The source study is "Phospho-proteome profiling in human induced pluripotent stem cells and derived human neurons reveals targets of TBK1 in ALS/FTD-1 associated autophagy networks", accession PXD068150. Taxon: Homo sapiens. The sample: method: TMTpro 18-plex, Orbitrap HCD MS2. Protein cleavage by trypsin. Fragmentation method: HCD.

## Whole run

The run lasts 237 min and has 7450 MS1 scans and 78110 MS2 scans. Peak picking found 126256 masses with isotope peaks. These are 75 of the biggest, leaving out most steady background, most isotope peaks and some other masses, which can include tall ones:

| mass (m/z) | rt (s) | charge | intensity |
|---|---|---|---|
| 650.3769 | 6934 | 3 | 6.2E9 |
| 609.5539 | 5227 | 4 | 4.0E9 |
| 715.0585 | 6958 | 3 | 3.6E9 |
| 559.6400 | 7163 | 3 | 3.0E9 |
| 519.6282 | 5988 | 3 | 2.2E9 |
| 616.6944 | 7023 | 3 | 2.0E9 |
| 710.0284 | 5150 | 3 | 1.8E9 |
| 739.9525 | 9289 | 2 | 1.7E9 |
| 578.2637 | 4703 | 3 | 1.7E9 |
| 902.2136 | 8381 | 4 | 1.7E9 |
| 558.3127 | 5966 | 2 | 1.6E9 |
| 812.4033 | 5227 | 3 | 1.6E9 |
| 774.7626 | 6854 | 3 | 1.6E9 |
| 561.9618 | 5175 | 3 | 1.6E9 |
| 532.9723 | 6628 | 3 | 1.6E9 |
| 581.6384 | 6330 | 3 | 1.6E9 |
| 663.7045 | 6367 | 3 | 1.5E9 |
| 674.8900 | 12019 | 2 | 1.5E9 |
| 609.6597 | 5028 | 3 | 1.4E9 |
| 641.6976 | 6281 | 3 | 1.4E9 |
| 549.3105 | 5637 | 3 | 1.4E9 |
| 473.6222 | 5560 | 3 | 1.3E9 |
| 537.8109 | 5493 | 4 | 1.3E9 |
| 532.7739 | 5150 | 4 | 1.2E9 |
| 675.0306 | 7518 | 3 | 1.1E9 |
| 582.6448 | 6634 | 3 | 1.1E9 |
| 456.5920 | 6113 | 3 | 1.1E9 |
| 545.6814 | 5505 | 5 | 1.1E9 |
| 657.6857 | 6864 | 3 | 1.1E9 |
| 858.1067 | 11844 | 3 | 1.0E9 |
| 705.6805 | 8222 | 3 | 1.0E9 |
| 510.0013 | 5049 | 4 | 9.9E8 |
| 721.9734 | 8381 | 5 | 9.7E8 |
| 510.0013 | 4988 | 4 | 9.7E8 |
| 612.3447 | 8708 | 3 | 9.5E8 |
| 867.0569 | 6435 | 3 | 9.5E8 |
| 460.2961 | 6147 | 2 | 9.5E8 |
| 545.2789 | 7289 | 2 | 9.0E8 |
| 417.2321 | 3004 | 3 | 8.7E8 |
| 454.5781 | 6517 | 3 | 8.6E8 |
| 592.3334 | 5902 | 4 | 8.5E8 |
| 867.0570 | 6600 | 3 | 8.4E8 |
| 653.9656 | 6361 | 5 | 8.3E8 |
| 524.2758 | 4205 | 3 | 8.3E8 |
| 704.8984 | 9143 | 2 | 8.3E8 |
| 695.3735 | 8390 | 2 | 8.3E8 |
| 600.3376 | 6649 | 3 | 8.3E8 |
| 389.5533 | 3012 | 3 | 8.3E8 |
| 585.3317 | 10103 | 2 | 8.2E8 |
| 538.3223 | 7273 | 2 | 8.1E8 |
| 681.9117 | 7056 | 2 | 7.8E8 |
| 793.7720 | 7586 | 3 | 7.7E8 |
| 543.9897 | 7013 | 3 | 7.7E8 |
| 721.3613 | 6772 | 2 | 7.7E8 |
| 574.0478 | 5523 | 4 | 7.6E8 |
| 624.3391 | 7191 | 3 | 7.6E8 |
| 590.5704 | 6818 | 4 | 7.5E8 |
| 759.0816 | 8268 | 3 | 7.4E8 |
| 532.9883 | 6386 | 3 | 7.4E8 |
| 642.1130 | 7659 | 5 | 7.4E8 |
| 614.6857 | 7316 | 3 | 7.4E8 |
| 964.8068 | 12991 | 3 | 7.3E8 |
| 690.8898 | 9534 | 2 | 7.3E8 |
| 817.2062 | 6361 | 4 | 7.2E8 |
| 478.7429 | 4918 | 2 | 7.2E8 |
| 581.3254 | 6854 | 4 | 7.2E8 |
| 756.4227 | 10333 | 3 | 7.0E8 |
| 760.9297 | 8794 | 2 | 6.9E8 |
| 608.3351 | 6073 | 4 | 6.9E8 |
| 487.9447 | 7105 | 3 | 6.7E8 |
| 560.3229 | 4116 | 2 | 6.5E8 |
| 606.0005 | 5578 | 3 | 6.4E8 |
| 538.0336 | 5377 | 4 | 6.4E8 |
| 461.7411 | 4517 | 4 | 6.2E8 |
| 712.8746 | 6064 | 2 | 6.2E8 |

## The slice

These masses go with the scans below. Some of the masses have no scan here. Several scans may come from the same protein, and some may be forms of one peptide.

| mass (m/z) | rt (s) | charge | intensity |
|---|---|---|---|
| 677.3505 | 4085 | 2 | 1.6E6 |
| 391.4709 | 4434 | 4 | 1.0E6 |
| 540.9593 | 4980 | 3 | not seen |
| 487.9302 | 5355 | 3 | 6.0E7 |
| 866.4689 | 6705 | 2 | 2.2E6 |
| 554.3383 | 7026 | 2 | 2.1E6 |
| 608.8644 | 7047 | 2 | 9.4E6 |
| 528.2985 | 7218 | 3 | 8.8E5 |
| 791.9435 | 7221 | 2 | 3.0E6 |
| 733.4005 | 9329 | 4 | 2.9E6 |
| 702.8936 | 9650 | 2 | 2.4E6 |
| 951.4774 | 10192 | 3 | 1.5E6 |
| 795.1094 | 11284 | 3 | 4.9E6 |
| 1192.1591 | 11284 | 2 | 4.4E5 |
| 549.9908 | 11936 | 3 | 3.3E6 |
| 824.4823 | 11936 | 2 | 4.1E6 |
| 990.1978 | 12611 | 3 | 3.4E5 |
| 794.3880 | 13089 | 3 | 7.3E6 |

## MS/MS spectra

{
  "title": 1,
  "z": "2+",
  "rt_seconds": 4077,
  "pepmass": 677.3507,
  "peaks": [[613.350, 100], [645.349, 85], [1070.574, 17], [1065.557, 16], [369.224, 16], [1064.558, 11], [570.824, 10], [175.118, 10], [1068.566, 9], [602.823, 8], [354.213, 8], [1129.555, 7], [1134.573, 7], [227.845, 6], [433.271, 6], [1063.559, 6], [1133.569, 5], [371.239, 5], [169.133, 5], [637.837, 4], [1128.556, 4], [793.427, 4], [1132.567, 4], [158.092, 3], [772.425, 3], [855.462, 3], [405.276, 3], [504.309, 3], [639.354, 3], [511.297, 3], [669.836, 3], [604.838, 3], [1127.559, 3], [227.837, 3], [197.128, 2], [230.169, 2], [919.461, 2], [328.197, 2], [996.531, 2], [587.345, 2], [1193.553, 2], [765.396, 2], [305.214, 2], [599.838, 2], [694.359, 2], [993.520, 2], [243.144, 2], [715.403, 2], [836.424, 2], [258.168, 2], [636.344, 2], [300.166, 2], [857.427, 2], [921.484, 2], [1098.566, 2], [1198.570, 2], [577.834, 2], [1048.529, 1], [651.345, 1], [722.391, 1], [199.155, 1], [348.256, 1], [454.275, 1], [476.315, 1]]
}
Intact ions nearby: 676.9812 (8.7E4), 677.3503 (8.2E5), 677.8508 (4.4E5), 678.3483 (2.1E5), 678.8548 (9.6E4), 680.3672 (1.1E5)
Fragment matches:
175.118  y1
371.239  y3
433.271  b1
504.309  b2
651.345  b3
836.424  b5
158.092  y1-NH3
354.213  y3-NH3
454.275  y4-CH4SO
511.297  y5-CH4SO
639.354  y6-CH4SO
857.427  y8-CH4SO
587.345  b3-CH4SO
715.403  b4-CH4SO
772.425  b5-CH4SO
919.461  b6-CH4SO
405.276  a1
476.315  a2
645.349  p-CH4SO++
305.214  cleaved tag
Leading candidate: (tmtpro)-QAM(ox)QGM(ox)PVR [fair]
Protein: Metastasis-associated protein MTA3 (MTA3, Q9BTC8), if the peptide is right

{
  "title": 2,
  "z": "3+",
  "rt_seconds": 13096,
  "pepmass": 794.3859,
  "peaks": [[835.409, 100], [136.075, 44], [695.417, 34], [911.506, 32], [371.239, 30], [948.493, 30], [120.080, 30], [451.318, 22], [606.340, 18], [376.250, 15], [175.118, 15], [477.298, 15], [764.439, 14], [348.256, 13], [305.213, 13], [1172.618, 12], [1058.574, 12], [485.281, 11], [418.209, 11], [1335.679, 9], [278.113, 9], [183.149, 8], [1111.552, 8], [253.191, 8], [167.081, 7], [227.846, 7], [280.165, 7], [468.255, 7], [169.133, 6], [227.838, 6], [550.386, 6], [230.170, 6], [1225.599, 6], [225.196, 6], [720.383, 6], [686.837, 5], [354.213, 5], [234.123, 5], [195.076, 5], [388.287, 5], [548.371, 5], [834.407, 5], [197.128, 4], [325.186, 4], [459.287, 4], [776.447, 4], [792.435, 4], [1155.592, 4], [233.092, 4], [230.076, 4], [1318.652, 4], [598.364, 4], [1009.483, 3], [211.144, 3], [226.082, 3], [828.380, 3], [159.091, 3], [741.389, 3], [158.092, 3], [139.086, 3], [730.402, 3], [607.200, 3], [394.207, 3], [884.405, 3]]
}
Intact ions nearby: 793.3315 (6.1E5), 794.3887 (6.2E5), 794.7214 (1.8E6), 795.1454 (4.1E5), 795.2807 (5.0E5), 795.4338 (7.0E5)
Fragment matches:
175.118  y1
371.239  y3
485.281  y4
598.364  y5
695.417  y6
1009.483  y8
376.250  b1
477.298  b2
606.340  b3
720.383  b4
835.409  b5
948.493  b6
1111.552  b7
1225.599  b8
158.092  y1-NH3
354.213  y3-NH3
468.255  y4-NH3
764.439  y7-H3PO4
911.506  y8-H3PO4
1058.574  y9-H3PO4
1172.618  y10-H3PO4
1335.679  y11-H3PO4
459.287  b2-H2O
348.256  a1
169.133  int. PV-CO
183.149  int. PL-CO
197.128  int. PV
211.144  int. PL
230.076  int. ND
278.113  int. YN
325.186  int. PLN
120.080  immonium F
136.075  immonium Y
305.213  cleaved tag
Leading candidate: (tmtpro)-ATENDIYNFFS(ph)PLNPVR [firm]
Protein: Heterogeneous nuclear ribonucleoprotein H (HNRNPH1, P31943) (or a close relative)

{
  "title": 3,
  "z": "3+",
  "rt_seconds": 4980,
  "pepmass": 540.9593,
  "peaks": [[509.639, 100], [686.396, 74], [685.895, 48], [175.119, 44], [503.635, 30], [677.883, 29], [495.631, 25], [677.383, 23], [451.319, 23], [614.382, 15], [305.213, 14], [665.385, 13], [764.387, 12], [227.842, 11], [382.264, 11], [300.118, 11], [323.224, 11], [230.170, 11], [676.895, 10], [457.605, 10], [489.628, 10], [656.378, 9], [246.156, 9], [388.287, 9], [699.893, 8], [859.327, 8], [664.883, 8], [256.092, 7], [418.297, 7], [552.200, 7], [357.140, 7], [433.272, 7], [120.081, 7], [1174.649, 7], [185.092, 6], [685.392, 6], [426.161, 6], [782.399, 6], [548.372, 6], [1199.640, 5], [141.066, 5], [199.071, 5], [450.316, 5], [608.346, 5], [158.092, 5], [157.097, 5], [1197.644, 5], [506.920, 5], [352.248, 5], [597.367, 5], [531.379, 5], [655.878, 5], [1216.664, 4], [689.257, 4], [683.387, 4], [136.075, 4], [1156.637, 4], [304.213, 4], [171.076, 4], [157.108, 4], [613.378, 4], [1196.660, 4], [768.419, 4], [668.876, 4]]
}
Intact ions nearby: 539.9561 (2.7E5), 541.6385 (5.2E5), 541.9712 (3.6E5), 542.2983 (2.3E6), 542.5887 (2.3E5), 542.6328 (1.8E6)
Fragment matches: nothing assigned
Leading candidate: unassigned

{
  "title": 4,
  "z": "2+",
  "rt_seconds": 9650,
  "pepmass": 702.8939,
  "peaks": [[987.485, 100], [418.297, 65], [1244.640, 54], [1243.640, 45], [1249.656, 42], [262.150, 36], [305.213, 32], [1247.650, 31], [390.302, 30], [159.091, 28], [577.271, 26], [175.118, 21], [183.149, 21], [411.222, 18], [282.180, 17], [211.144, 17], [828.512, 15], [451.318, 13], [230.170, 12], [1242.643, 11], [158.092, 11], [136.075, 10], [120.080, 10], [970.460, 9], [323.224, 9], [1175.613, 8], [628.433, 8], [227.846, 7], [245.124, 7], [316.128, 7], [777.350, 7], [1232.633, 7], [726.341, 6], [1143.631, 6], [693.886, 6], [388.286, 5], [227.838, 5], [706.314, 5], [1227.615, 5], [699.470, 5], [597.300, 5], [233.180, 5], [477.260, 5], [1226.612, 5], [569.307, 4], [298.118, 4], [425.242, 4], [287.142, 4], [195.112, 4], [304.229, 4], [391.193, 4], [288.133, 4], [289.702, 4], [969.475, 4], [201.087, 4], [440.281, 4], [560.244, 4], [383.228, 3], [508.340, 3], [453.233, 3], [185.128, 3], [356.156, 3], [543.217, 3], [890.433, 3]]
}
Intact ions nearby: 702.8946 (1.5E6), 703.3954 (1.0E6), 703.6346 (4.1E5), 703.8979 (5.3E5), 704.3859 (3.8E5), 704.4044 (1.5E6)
Fragment matches:
175.118  y1
262.150  y2
391.193  y3
577.271  y4
706.314  y5
777.350  y6
890.433  y7
987.485  y8
418.297  b1
628.433  b3
699.470  b4
828.512  b5
1143.631  b7
158.092  y1-NH3
245.124  y2-NH3
560.244  y4-NH3
969.475  y8-H2O
970.460  y8-NH3
390.302  a1
693.886  p-H2O++
183.149  int. PL-CO
185.128  int. LA
201.087  int. AE
211.144  int. PL
282.180  int. PLA
288.133  int. EW-CO
298.118  int. EW-H2O
316.128  int. EW
411.222  int. PLAE
597.300  int. PLAEW
726.341  int. PLAEWE
159.091  immonium W
305.213  cleaved tag
Leading candidate: (tmtpro)-IPLAEWESR [firm]
Protein: Cytochrome b-c1 complex subunit 1, mitochondrial (UQCRC1, P31930)

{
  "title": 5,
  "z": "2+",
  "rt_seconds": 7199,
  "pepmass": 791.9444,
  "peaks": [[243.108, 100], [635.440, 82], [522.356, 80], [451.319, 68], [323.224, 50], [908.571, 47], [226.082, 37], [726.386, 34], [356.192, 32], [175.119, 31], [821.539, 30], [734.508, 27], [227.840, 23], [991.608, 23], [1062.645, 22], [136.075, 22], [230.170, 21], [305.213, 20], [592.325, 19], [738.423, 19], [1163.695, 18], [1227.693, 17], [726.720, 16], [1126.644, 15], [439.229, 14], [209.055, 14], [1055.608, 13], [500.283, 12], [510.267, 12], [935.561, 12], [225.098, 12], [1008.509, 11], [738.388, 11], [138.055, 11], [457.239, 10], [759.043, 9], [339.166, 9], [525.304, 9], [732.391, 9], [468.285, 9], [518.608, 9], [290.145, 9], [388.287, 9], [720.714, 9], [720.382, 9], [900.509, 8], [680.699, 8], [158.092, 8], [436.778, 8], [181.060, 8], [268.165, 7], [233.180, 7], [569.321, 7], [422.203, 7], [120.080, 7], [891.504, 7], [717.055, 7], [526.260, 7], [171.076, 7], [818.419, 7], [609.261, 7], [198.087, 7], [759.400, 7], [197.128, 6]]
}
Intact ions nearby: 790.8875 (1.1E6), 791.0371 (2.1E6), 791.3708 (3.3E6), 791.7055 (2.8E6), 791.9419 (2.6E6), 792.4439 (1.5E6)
Fragment matches:
451.319  y1
522.356  y2
635.440  y3
734.508  y4
821.539  y5
908.571  y6
1055.608  y7
1126.644  y8
1227.693  y9
243.108  b2
356.192  b3
457.239  b4
991.608  y7-CH4SO
1062.645  y8-CH4SO
1163.695  y9-CH4SO
225.098  b2-H2O
226.082  b2-NH3
339.166  b3-NH3
439.229  b4-H2O
510.267  b5-H2O
305.213  cleaved tag
Leading candidate: NQLTAM(ox)SSVLAK(tmtpro) [firm]
Protein: Eukaryotic translation initiation factor 3 subunit A (EIF3A, Q14152)

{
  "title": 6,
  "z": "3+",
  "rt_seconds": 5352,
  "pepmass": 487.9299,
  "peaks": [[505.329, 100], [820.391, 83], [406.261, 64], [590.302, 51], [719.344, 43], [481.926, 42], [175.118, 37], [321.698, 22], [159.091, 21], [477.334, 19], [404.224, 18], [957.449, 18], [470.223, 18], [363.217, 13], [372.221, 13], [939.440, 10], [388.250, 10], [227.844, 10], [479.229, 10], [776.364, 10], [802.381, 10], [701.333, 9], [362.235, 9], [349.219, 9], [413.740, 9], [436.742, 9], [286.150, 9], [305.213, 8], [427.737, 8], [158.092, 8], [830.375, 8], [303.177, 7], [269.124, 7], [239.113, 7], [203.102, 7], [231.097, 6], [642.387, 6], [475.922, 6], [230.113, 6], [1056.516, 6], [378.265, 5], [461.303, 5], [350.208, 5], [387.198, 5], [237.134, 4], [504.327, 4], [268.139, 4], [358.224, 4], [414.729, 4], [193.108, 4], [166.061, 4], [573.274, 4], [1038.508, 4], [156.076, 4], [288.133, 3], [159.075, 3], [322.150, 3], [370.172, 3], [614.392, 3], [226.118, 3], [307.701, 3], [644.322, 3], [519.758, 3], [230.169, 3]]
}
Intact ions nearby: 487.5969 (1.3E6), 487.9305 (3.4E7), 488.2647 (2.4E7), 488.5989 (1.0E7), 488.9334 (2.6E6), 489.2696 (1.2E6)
Fragment matches:
175.118  y1
303.177  y2
404.224  y3
590.302  y4
719.344  y5
820.391  y6
957.449  y7
479.229  y7++
1056.516  y8
406.261  b1
505.329  b2
642.387  b3
321.698  b3++
372.221  b4++
436.742  b5++
158.092  y1-NH3
286.150  y2-NH3
387.198  y3-NH3
573.274  y4-NH3
701.333  y5-H2O
802.381  y6-H2O
939.440  y7-H2O
470.223  y7-H2O++
1038.508  y8-H2O
519.758  y8-H2O++
363.217  b4-H2O++
427.737  b5-H2O++
378.265  a1
477.334  a2
614.392  a3
481.926  p-H2O+++
203.102  int. TE-CO
230.113  int. TQ
231.097  int. TE
237.134  int. VH
239.113  int. HT
288.133  int. WT
159.091  immonium W
305.213  cleaved tag
Leading candidate: (tmtpro)-TVHTEWTQR [firm]
Protein: Acylamino-acid-releasing enzyme (APEH, P13798)

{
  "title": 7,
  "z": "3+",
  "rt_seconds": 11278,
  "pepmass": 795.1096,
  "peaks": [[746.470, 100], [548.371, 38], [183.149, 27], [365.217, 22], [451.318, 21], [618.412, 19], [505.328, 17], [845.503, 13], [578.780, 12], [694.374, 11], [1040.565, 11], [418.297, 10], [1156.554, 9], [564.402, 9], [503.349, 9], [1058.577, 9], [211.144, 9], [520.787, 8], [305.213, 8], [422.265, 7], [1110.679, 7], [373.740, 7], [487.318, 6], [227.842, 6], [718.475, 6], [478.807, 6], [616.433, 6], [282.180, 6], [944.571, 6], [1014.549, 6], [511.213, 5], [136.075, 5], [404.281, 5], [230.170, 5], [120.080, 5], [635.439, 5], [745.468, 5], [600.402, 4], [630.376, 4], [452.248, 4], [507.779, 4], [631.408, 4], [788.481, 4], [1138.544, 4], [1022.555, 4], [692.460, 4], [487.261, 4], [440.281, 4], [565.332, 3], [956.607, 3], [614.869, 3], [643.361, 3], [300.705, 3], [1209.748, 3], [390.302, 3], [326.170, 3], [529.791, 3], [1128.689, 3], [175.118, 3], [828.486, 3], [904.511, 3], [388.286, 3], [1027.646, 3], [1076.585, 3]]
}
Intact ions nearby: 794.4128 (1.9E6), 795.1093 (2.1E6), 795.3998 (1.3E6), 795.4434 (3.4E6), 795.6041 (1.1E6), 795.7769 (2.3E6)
Fragment matches:
451.318  y1
548.371  y2
1156.554  y8
578.780  y8++
418.297  b1
505.328  b2
618.412  b3
746.470  b4
956.607  b6
1027.646  b7
1128.689  b8
631.408  y3-H2O
1058.577  y8-H3PO4
1138.544  y8-H2O
529.791  y8-H3PO4++
487.318  b2-H2O
600.402  b3-H2O
1110.679  b8-H2O
1209.748  b9-H2O
390.302  a1
718.475  a4
183.149  int. PI-CO
211.144  int. PI
282.180  int. PIA
305.213  cleaved tag
Leading candidate: (tmtpro)-ISLQPIATVPN(deam)GGT(ph)TPK(tmtpro) [good]
Protein: E3 ubiquitin-protein ligase MSL2 (MSL2, Q9HCI7)

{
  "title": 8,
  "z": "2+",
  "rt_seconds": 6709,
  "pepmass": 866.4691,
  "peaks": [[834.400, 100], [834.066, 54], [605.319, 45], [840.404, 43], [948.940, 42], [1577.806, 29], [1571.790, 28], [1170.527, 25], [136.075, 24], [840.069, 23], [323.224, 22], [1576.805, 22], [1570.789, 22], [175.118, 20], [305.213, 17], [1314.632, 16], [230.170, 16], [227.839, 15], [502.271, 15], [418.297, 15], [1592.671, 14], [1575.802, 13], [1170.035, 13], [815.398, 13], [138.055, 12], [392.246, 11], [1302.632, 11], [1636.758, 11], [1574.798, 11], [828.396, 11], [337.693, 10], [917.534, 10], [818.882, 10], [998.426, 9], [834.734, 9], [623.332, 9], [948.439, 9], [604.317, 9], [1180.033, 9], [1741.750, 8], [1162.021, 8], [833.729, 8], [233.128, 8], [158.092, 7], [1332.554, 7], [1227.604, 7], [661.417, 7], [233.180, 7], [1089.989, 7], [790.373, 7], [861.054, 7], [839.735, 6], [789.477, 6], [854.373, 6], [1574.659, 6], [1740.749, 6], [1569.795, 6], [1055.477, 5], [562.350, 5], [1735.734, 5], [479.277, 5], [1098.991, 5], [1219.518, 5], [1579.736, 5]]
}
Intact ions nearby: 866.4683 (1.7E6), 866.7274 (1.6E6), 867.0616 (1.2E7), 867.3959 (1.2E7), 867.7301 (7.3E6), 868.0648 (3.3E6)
Fragment matches:
175.118  y1
502.271  y6
815.398  y9
1227.604  y13
1314.632  y14
418.297  b1
562.350  b3
661.417  b4
789.477  b5
917.534  b6
158.092  y1-NH3
305.213  cleaved tag
Leading candidate: (tmtpro)-LSGVQQPSEGVGGGR [good]
Protein: Conserved oligomeric Golgi complex subunit 4 (COG4, Q9H9E3)

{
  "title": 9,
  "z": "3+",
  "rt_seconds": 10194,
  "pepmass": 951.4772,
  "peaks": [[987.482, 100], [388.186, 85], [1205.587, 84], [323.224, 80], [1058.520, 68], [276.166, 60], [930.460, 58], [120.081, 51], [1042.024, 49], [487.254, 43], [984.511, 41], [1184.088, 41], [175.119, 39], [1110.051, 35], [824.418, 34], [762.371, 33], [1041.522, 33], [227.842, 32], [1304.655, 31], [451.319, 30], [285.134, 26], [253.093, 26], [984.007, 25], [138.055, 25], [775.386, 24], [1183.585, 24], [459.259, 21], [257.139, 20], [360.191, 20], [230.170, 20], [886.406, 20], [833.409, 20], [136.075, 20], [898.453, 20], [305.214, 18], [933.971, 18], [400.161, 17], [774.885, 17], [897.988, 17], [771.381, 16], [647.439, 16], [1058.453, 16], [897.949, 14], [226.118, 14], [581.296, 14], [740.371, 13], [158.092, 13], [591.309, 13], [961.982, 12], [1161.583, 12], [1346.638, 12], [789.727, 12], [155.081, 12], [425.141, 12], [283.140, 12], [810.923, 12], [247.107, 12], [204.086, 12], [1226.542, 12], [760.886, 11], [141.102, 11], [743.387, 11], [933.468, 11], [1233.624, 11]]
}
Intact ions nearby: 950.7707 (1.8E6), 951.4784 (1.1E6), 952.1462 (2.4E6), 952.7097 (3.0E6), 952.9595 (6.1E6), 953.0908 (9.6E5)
Fragment matches:
175.119  y1
276.166  y2
591.309  y5
762.371  y7
833.409  y8
930.460  y9
987.482  y10
1058.520  y11
1205.587  y12
1304.655  y13
774.885  b11++
824.418  b12++
897.949  b13++
933.468  b14++
961.982  b15++
158.092  y1-NH3
388.186  y3-NH3
487.254  y4-NH3
155.081  int. GP
226.118  int. AGP
253.093  int. HD
257.139  int. FH-CO
283.140  int. GPAG
285.134  int. FH
400.161  int. FHD
425.141  int. HDGD
120.081  immonium F
136.075  immonium Y
305.214  cleaved tag
775.386  b11++ 13C
898.453  b13++ 13C
933.971  b14++ 13C
Leading candidate: (tmtpro)-Q(-nh3)YLVFHDGDSVVFAGPAGNSVETR [speculative]
Protein: Acylamino-acid-releasing enzyme (APEH, P13798), if the peptide is right

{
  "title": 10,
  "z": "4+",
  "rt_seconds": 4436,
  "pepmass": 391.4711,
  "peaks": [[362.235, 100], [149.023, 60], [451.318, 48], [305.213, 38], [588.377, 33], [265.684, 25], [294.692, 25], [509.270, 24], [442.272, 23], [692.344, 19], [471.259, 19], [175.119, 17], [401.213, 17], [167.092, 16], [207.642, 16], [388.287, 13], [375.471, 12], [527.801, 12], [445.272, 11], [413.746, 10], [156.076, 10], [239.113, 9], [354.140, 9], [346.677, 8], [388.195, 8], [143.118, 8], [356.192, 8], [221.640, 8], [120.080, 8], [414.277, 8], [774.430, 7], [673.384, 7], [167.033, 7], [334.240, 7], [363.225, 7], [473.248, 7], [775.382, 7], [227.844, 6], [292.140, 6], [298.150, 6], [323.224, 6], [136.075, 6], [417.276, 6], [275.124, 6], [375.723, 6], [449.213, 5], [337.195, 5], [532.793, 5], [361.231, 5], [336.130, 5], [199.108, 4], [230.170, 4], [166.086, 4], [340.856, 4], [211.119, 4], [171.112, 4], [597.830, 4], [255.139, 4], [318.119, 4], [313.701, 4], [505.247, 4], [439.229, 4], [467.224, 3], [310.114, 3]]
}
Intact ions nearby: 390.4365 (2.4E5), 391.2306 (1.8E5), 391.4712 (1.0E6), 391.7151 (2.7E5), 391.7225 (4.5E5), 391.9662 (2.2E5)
Fragment matches:
451.318  y1
588.377  y2
294.692  y2++
363.225  y3++
413.746  y4++
471.259  y5++
527.801  y6++
401.213  y7+++
362.235  b1
509.270  b2
445.272  b2-CH4SO
673.384  b4-CH4SO
774.430  b5-CH4SO
334.240  a1
375.471  p-CH4SO++++
336.130  int. DTH-H2O
354.140  int. DTH
467.224  int. LDTH
305.213  cleaved tag
375.723  p-CH4SO++++ 13C
Leading candidate: (tmtpro)-GM(ox)LDTHHK(tmtpro) [firm]
Protein: Eukaryotic translation initiation factor 5 (EIF5, P55010)

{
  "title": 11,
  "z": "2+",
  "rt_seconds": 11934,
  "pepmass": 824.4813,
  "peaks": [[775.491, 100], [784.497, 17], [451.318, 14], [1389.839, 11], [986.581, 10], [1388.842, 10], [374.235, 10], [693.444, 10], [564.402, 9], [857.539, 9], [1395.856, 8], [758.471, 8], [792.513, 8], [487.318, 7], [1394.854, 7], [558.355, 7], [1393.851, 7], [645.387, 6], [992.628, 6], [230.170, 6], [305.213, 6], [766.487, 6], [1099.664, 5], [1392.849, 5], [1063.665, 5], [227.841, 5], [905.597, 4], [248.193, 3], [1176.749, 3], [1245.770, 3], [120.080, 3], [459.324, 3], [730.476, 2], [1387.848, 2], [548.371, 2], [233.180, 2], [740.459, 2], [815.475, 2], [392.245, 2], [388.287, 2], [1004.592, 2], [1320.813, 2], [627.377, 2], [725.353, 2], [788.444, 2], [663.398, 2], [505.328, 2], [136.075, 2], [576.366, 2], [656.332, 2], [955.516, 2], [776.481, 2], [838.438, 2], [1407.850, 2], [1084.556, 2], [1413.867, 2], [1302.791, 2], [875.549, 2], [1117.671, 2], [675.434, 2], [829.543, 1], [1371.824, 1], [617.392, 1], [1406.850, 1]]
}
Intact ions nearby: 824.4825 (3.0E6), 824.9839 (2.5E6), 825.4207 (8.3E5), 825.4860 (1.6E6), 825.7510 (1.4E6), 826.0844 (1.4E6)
Fragment matches:
451.318  y1
564.402  y2
693.444  y3
792.513  y4
905.597  y5
992.628  y6
1063.665  y7
1176.749  y8
656.332  b3
955.516  b6
1084.556  b7
675.434  y3-H2O
487.318  b2-H3PO4
558.355  b3-H3PO4
645.387  b4-H3PO4
725.353  b4-H2O
758.471  b5-H3PO4
838.438  b5-H2O
857.539  b6-H3PO4
986.581  b7-H3PO4
1099.664  b8-H3PO4
775.491  p-H3PO4++
815.475  p-H2O++
305.213  cleaved tag
Leading candidate: (tmtpro)-S(ph)LASLVEIK(tmtpro) [firm]
Protein: Kinesin-like protein KIF21B (KIF21B, O75037)

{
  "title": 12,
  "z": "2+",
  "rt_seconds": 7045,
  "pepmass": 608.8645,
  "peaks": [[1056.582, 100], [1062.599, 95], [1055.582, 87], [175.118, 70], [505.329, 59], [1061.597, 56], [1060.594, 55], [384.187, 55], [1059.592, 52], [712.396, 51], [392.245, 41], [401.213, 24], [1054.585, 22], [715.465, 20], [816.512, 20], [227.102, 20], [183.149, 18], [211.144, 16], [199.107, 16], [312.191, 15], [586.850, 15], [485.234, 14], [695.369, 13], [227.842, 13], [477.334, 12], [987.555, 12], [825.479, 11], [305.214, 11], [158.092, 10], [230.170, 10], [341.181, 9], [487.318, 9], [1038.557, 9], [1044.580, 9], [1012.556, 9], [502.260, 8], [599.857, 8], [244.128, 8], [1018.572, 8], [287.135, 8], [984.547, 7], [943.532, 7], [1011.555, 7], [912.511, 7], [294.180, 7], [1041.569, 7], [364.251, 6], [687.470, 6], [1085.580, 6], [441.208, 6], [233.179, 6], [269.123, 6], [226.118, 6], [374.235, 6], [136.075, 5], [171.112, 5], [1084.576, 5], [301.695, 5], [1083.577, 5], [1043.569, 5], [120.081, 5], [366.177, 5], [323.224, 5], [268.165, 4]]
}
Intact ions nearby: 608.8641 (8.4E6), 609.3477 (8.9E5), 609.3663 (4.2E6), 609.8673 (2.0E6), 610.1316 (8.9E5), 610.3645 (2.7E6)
Fragment matches:
175.118  y1
401.213  y3
502.260  y4
712.396  y6
825.479  y7
392.245  b1
505.329  b2
715.465  b4
816.512  b5
158.092  y1-NH3
287.135  y2-NH3
384.187  y3-NH3
485.234  y4-NH3
695.369  y6-NH3
487.318  b2-H2O
364.251  a1
477.334  a2
687.470  a4
599.857  p-H2O++
294.180  int. PIT-H2O
312.191  int. PIT
305.214  cleaved tag
Leading candidate: (tmtpro)-SIPITPER [firm]
Protein: Eukaryotic translation initiation factor 3 subunit A (EIF3A, Q14152)

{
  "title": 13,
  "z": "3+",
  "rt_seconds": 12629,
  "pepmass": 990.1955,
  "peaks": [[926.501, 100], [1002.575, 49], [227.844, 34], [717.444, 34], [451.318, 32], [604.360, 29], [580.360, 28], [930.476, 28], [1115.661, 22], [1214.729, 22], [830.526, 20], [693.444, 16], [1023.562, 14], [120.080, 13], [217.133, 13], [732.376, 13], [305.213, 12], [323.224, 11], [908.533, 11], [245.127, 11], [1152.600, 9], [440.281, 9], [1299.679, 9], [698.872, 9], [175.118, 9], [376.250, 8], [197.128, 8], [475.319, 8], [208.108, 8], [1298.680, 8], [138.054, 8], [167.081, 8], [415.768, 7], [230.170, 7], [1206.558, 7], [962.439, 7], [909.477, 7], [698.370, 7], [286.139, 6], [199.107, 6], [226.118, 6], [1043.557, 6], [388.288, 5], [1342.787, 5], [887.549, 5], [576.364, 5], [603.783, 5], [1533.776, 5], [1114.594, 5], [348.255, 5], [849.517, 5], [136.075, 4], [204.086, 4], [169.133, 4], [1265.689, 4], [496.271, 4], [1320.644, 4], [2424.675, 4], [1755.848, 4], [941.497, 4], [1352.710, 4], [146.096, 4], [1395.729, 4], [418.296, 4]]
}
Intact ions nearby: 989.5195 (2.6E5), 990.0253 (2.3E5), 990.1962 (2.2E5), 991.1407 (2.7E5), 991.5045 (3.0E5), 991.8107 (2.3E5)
Fragment matches:
451.318  y1
580.360  y2
693.444  y3
908.533  y5
1023.562  y6
1152.600  y7
1265.689  y8
1352.710  y9
376.250  b1
475.319  b2
604.360  b3
717.444  b4
830.526  b5
887.549  b6
1002.575  b7
1115.661  b8
1214.729  b9
1342.787  b10
348.255  a1
576.364  a3
286.139  int. LGD
305.213  cleaved tag
Leading candidate: (tmtpro)-AVELLGDIVQNC(cam)SLEDSQIEK(tmtpro) [firm]
Protein: Cytochrome b-c1 complex subunit 1, mitochondrial (UQCRC1, P31930)

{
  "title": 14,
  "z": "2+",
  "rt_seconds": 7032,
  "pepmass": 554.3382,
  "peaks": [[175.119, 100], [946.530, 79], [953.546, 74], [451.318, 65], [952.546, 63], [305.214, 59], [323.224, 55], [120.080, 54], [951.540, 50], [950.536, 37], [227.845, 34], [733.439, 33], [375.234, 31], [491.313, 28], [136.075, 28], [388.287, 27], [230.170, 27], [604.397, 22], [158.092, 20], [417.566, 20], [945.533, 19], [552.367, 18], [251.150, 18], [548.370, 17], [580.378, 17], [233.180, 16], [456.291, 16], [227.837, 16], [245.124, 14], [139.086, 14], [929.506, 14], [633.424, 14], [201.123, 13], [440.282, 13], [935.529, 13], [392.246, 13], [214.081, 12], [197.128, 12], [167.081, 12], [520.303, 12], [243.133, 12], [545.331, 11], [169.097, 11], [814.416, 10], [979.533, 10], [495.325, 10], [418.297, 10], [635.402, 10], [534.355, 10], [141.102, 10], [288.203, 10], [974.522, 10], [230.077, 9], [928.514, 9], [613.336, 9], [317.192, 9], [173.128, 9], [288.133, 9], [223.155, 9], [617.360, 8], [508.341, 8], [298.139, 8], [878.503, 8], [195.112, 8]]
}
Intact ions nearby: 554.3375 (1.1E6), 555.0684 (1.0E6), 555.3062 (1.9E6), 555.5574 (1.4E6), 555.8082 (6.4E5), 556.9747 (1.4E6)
Fragment matches:
175.119  y1
375.234  y3
617.360  y5
392.246  b1
491.313  b2
604.397  b3
733.439  b4
158.092  y1-NH3
245.124  y2-NH3
545.331  p-H2O++
305.214  cleaved tag
Leading candidate: (tmtpro)-SVIELSR [fair]; else (tmtpro)-SVIEISR [speculative]
The sequence fits with Ile and with Leu.
Protein: Conserved oligomeric Golgi complex subunit 4 (COG4, Q9H9E3) (or a close relative)

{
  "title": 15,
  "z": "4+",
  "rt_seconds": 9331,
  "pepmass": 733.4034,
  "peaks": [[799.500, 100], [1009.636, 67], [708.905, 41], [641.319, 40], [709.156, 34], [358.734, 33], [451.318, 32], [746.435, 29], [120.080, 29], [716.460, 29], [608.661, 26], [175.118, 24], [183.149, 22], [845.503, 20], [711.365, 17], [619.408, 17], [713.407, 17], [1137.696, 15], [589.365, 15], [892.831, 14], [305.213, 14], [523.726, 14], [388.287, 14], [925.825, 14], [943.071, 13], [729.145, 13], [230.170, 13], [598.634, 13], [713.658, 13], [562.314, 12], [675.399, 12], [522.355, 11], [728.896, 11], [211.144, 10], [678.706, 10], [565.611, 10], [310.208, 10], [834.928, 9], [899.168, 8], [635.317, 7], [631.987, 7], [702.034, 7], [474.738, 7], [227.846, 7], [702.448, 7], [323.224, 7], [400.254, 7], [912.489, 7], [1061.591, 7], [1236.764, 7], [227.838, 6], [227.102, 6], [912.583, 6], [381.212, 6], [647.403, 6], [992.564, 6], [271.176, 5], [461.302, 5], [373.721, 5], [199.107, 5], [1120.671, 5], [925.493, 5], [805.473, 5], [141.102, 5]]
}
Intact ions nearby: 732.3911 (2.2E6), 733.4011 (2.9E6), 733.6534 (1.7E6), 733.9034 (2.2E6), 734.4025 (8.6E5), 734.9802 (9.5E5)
Fragment matches:
175.118  y1
589.365  y5
702.448  y6
799.500  y7
400.254  y7++
912.583  y8
1009.636  y9
1137.696  y10
1236.764  y11
943.071  y14++
523.726  b6++
565.611  b9+++
598.634  b10+++
641.319  b11+++
711.365  b13+++
271.176  y2-NH3
1120.671  y10-NH3
474.738  b6-H3PO4++
912.489  b11-H3PO4++
708.905  p-H3PO4++++
728.896  p-H2O++++
729.145  p-NH3++++
183.149  int. PL-CO
211.144  int. PL
305.213  cleaved tag
709.156  p-H3PO4++++ 13C
Leading candidate: (tmtpro)-S(ph)RSESDSEK(tmtpro)VQPLPISTIIR [tentative]; else (tmtpro)-SRS(ph)ESDSEK(tmtpro)VQPLPISTIIR [speculative]; else (tmtpro)-SRSES(ph)DSEK(tmtpro)VQPLPISTIIR [speculative]
The doubt is over which residue is modified.
Protein: E3 ubiquitin-protein ligase MSL2 (MSL2, Q9HCI7)

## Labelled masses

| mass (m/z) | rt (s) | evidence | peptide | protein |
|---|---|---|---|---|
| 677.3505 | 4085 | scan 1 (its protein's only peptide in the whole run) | (tmtpro)-QAM(ox)QGM(ox)PVR (uncertain) | MTA3, if the peptide is right (rests on one peptide) |
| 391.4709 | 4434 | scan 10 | (tmtpro)-GM(ox)LDTHHK(tmtpro) | EIF5 |
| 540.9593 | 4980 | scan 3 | no label | - |
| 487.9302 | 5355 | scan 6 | (tmtpro)-TVHTEWTQR | APEH |
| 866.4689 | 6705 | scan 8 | (tmtpro)-LSGVQQPSEGVGGGR | COG4 |
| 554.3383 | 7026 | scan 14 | (tmtpro)-SVIELSR (I or L uncertain) | COG4 (or a close relative) |
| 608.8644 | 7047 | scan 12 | (tmtpro)-SIPITPER | EIF3A |
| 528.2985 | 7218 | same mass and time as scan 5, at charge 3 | NQLTAM(ox)SSVLAK(tmtpro) | EIF3A |
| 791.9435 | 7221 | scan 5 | NQLTAM(ox)SSVLAK(tmtpro) | EIF3A |
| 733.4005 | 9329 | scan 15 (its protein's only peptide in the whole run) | (tmtpro)-S(ph)RSESDSEK(tmtpro)VQPLPISTIIR (site uncertain) | MSL2 (rests on one peptide) |
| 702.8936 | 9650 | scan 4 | (tmtpro)-IPLAEWESR | UQCRC1 |
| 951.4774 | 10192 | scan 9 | (tmtpro)-Q(-nh3)YLVFHDGDSVVFAGPAGNSVETR (only a guess) | APEH, if the peptide is right |
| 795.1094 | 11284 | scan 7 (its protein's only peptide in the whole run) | (tmtpro)-ISLQPIATVPN(deam)GGT(ph)TPK(tmtpro) | MSL2 (rests on one peptide) |
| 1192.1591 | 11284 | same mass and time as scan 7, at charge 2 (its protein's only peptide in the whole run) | (tmtpro)-ISLQPIATVPN(deam)GGT(ph)TPK(tmtpro) | MSL2 (rests on one peptide) |
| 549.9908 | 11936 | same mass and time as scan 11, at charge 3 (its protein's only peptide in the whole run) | (tmtpro)-S(ph)LASLVEIK(tmtpro) | KIF21B (rests on one peptide) |
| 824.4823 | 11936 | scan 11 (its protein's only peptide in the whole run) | (tmtpro)-S(ph)LASLVEIK(tmtpro) | KIF21B (rests on one peptide) |
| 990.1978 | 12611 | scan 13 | (tmtpro)-AVELLGDIVQNC(cam)SLEDSQIEK(tmtpro) | UQCRC1 |
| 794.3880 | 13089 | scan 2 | (tmtpro)-ATENDIYNFFS(ph)PLNPVR | HNRNPH1 (or a close relative) |

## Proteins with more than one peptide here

- Scans 4 and 13: 2 peptides of Cytochrome b-c1 complex subunit 1, mitochondrial (UQCRC1, P31930). These scans cover residues 143-163 and 424-432 of its 480 residues.
- Scans 5 and 12: 2 peptides of Eukaryotic translation initiation factor 3 subunit A (EIF3A, Q14152). These scans cover residues 328-335 and 521-532 of its 1382 residues.
- Scans 7 and 15: 2 peptides of E3 ubiquitin-protein ligase MSL2 (MSL2, Q9HCI7). These scans cover residues 343-362 and 380-396 of its 577 residues.
- Scans 8 and 14: 2 peptides of Conserved oligomeric Golgi complex subunit 4 (COG4, Q9H9E3). These scans cover residues 10-24 and 167-173 of its 785 residues. 1 of the peptides could also come from a close relative.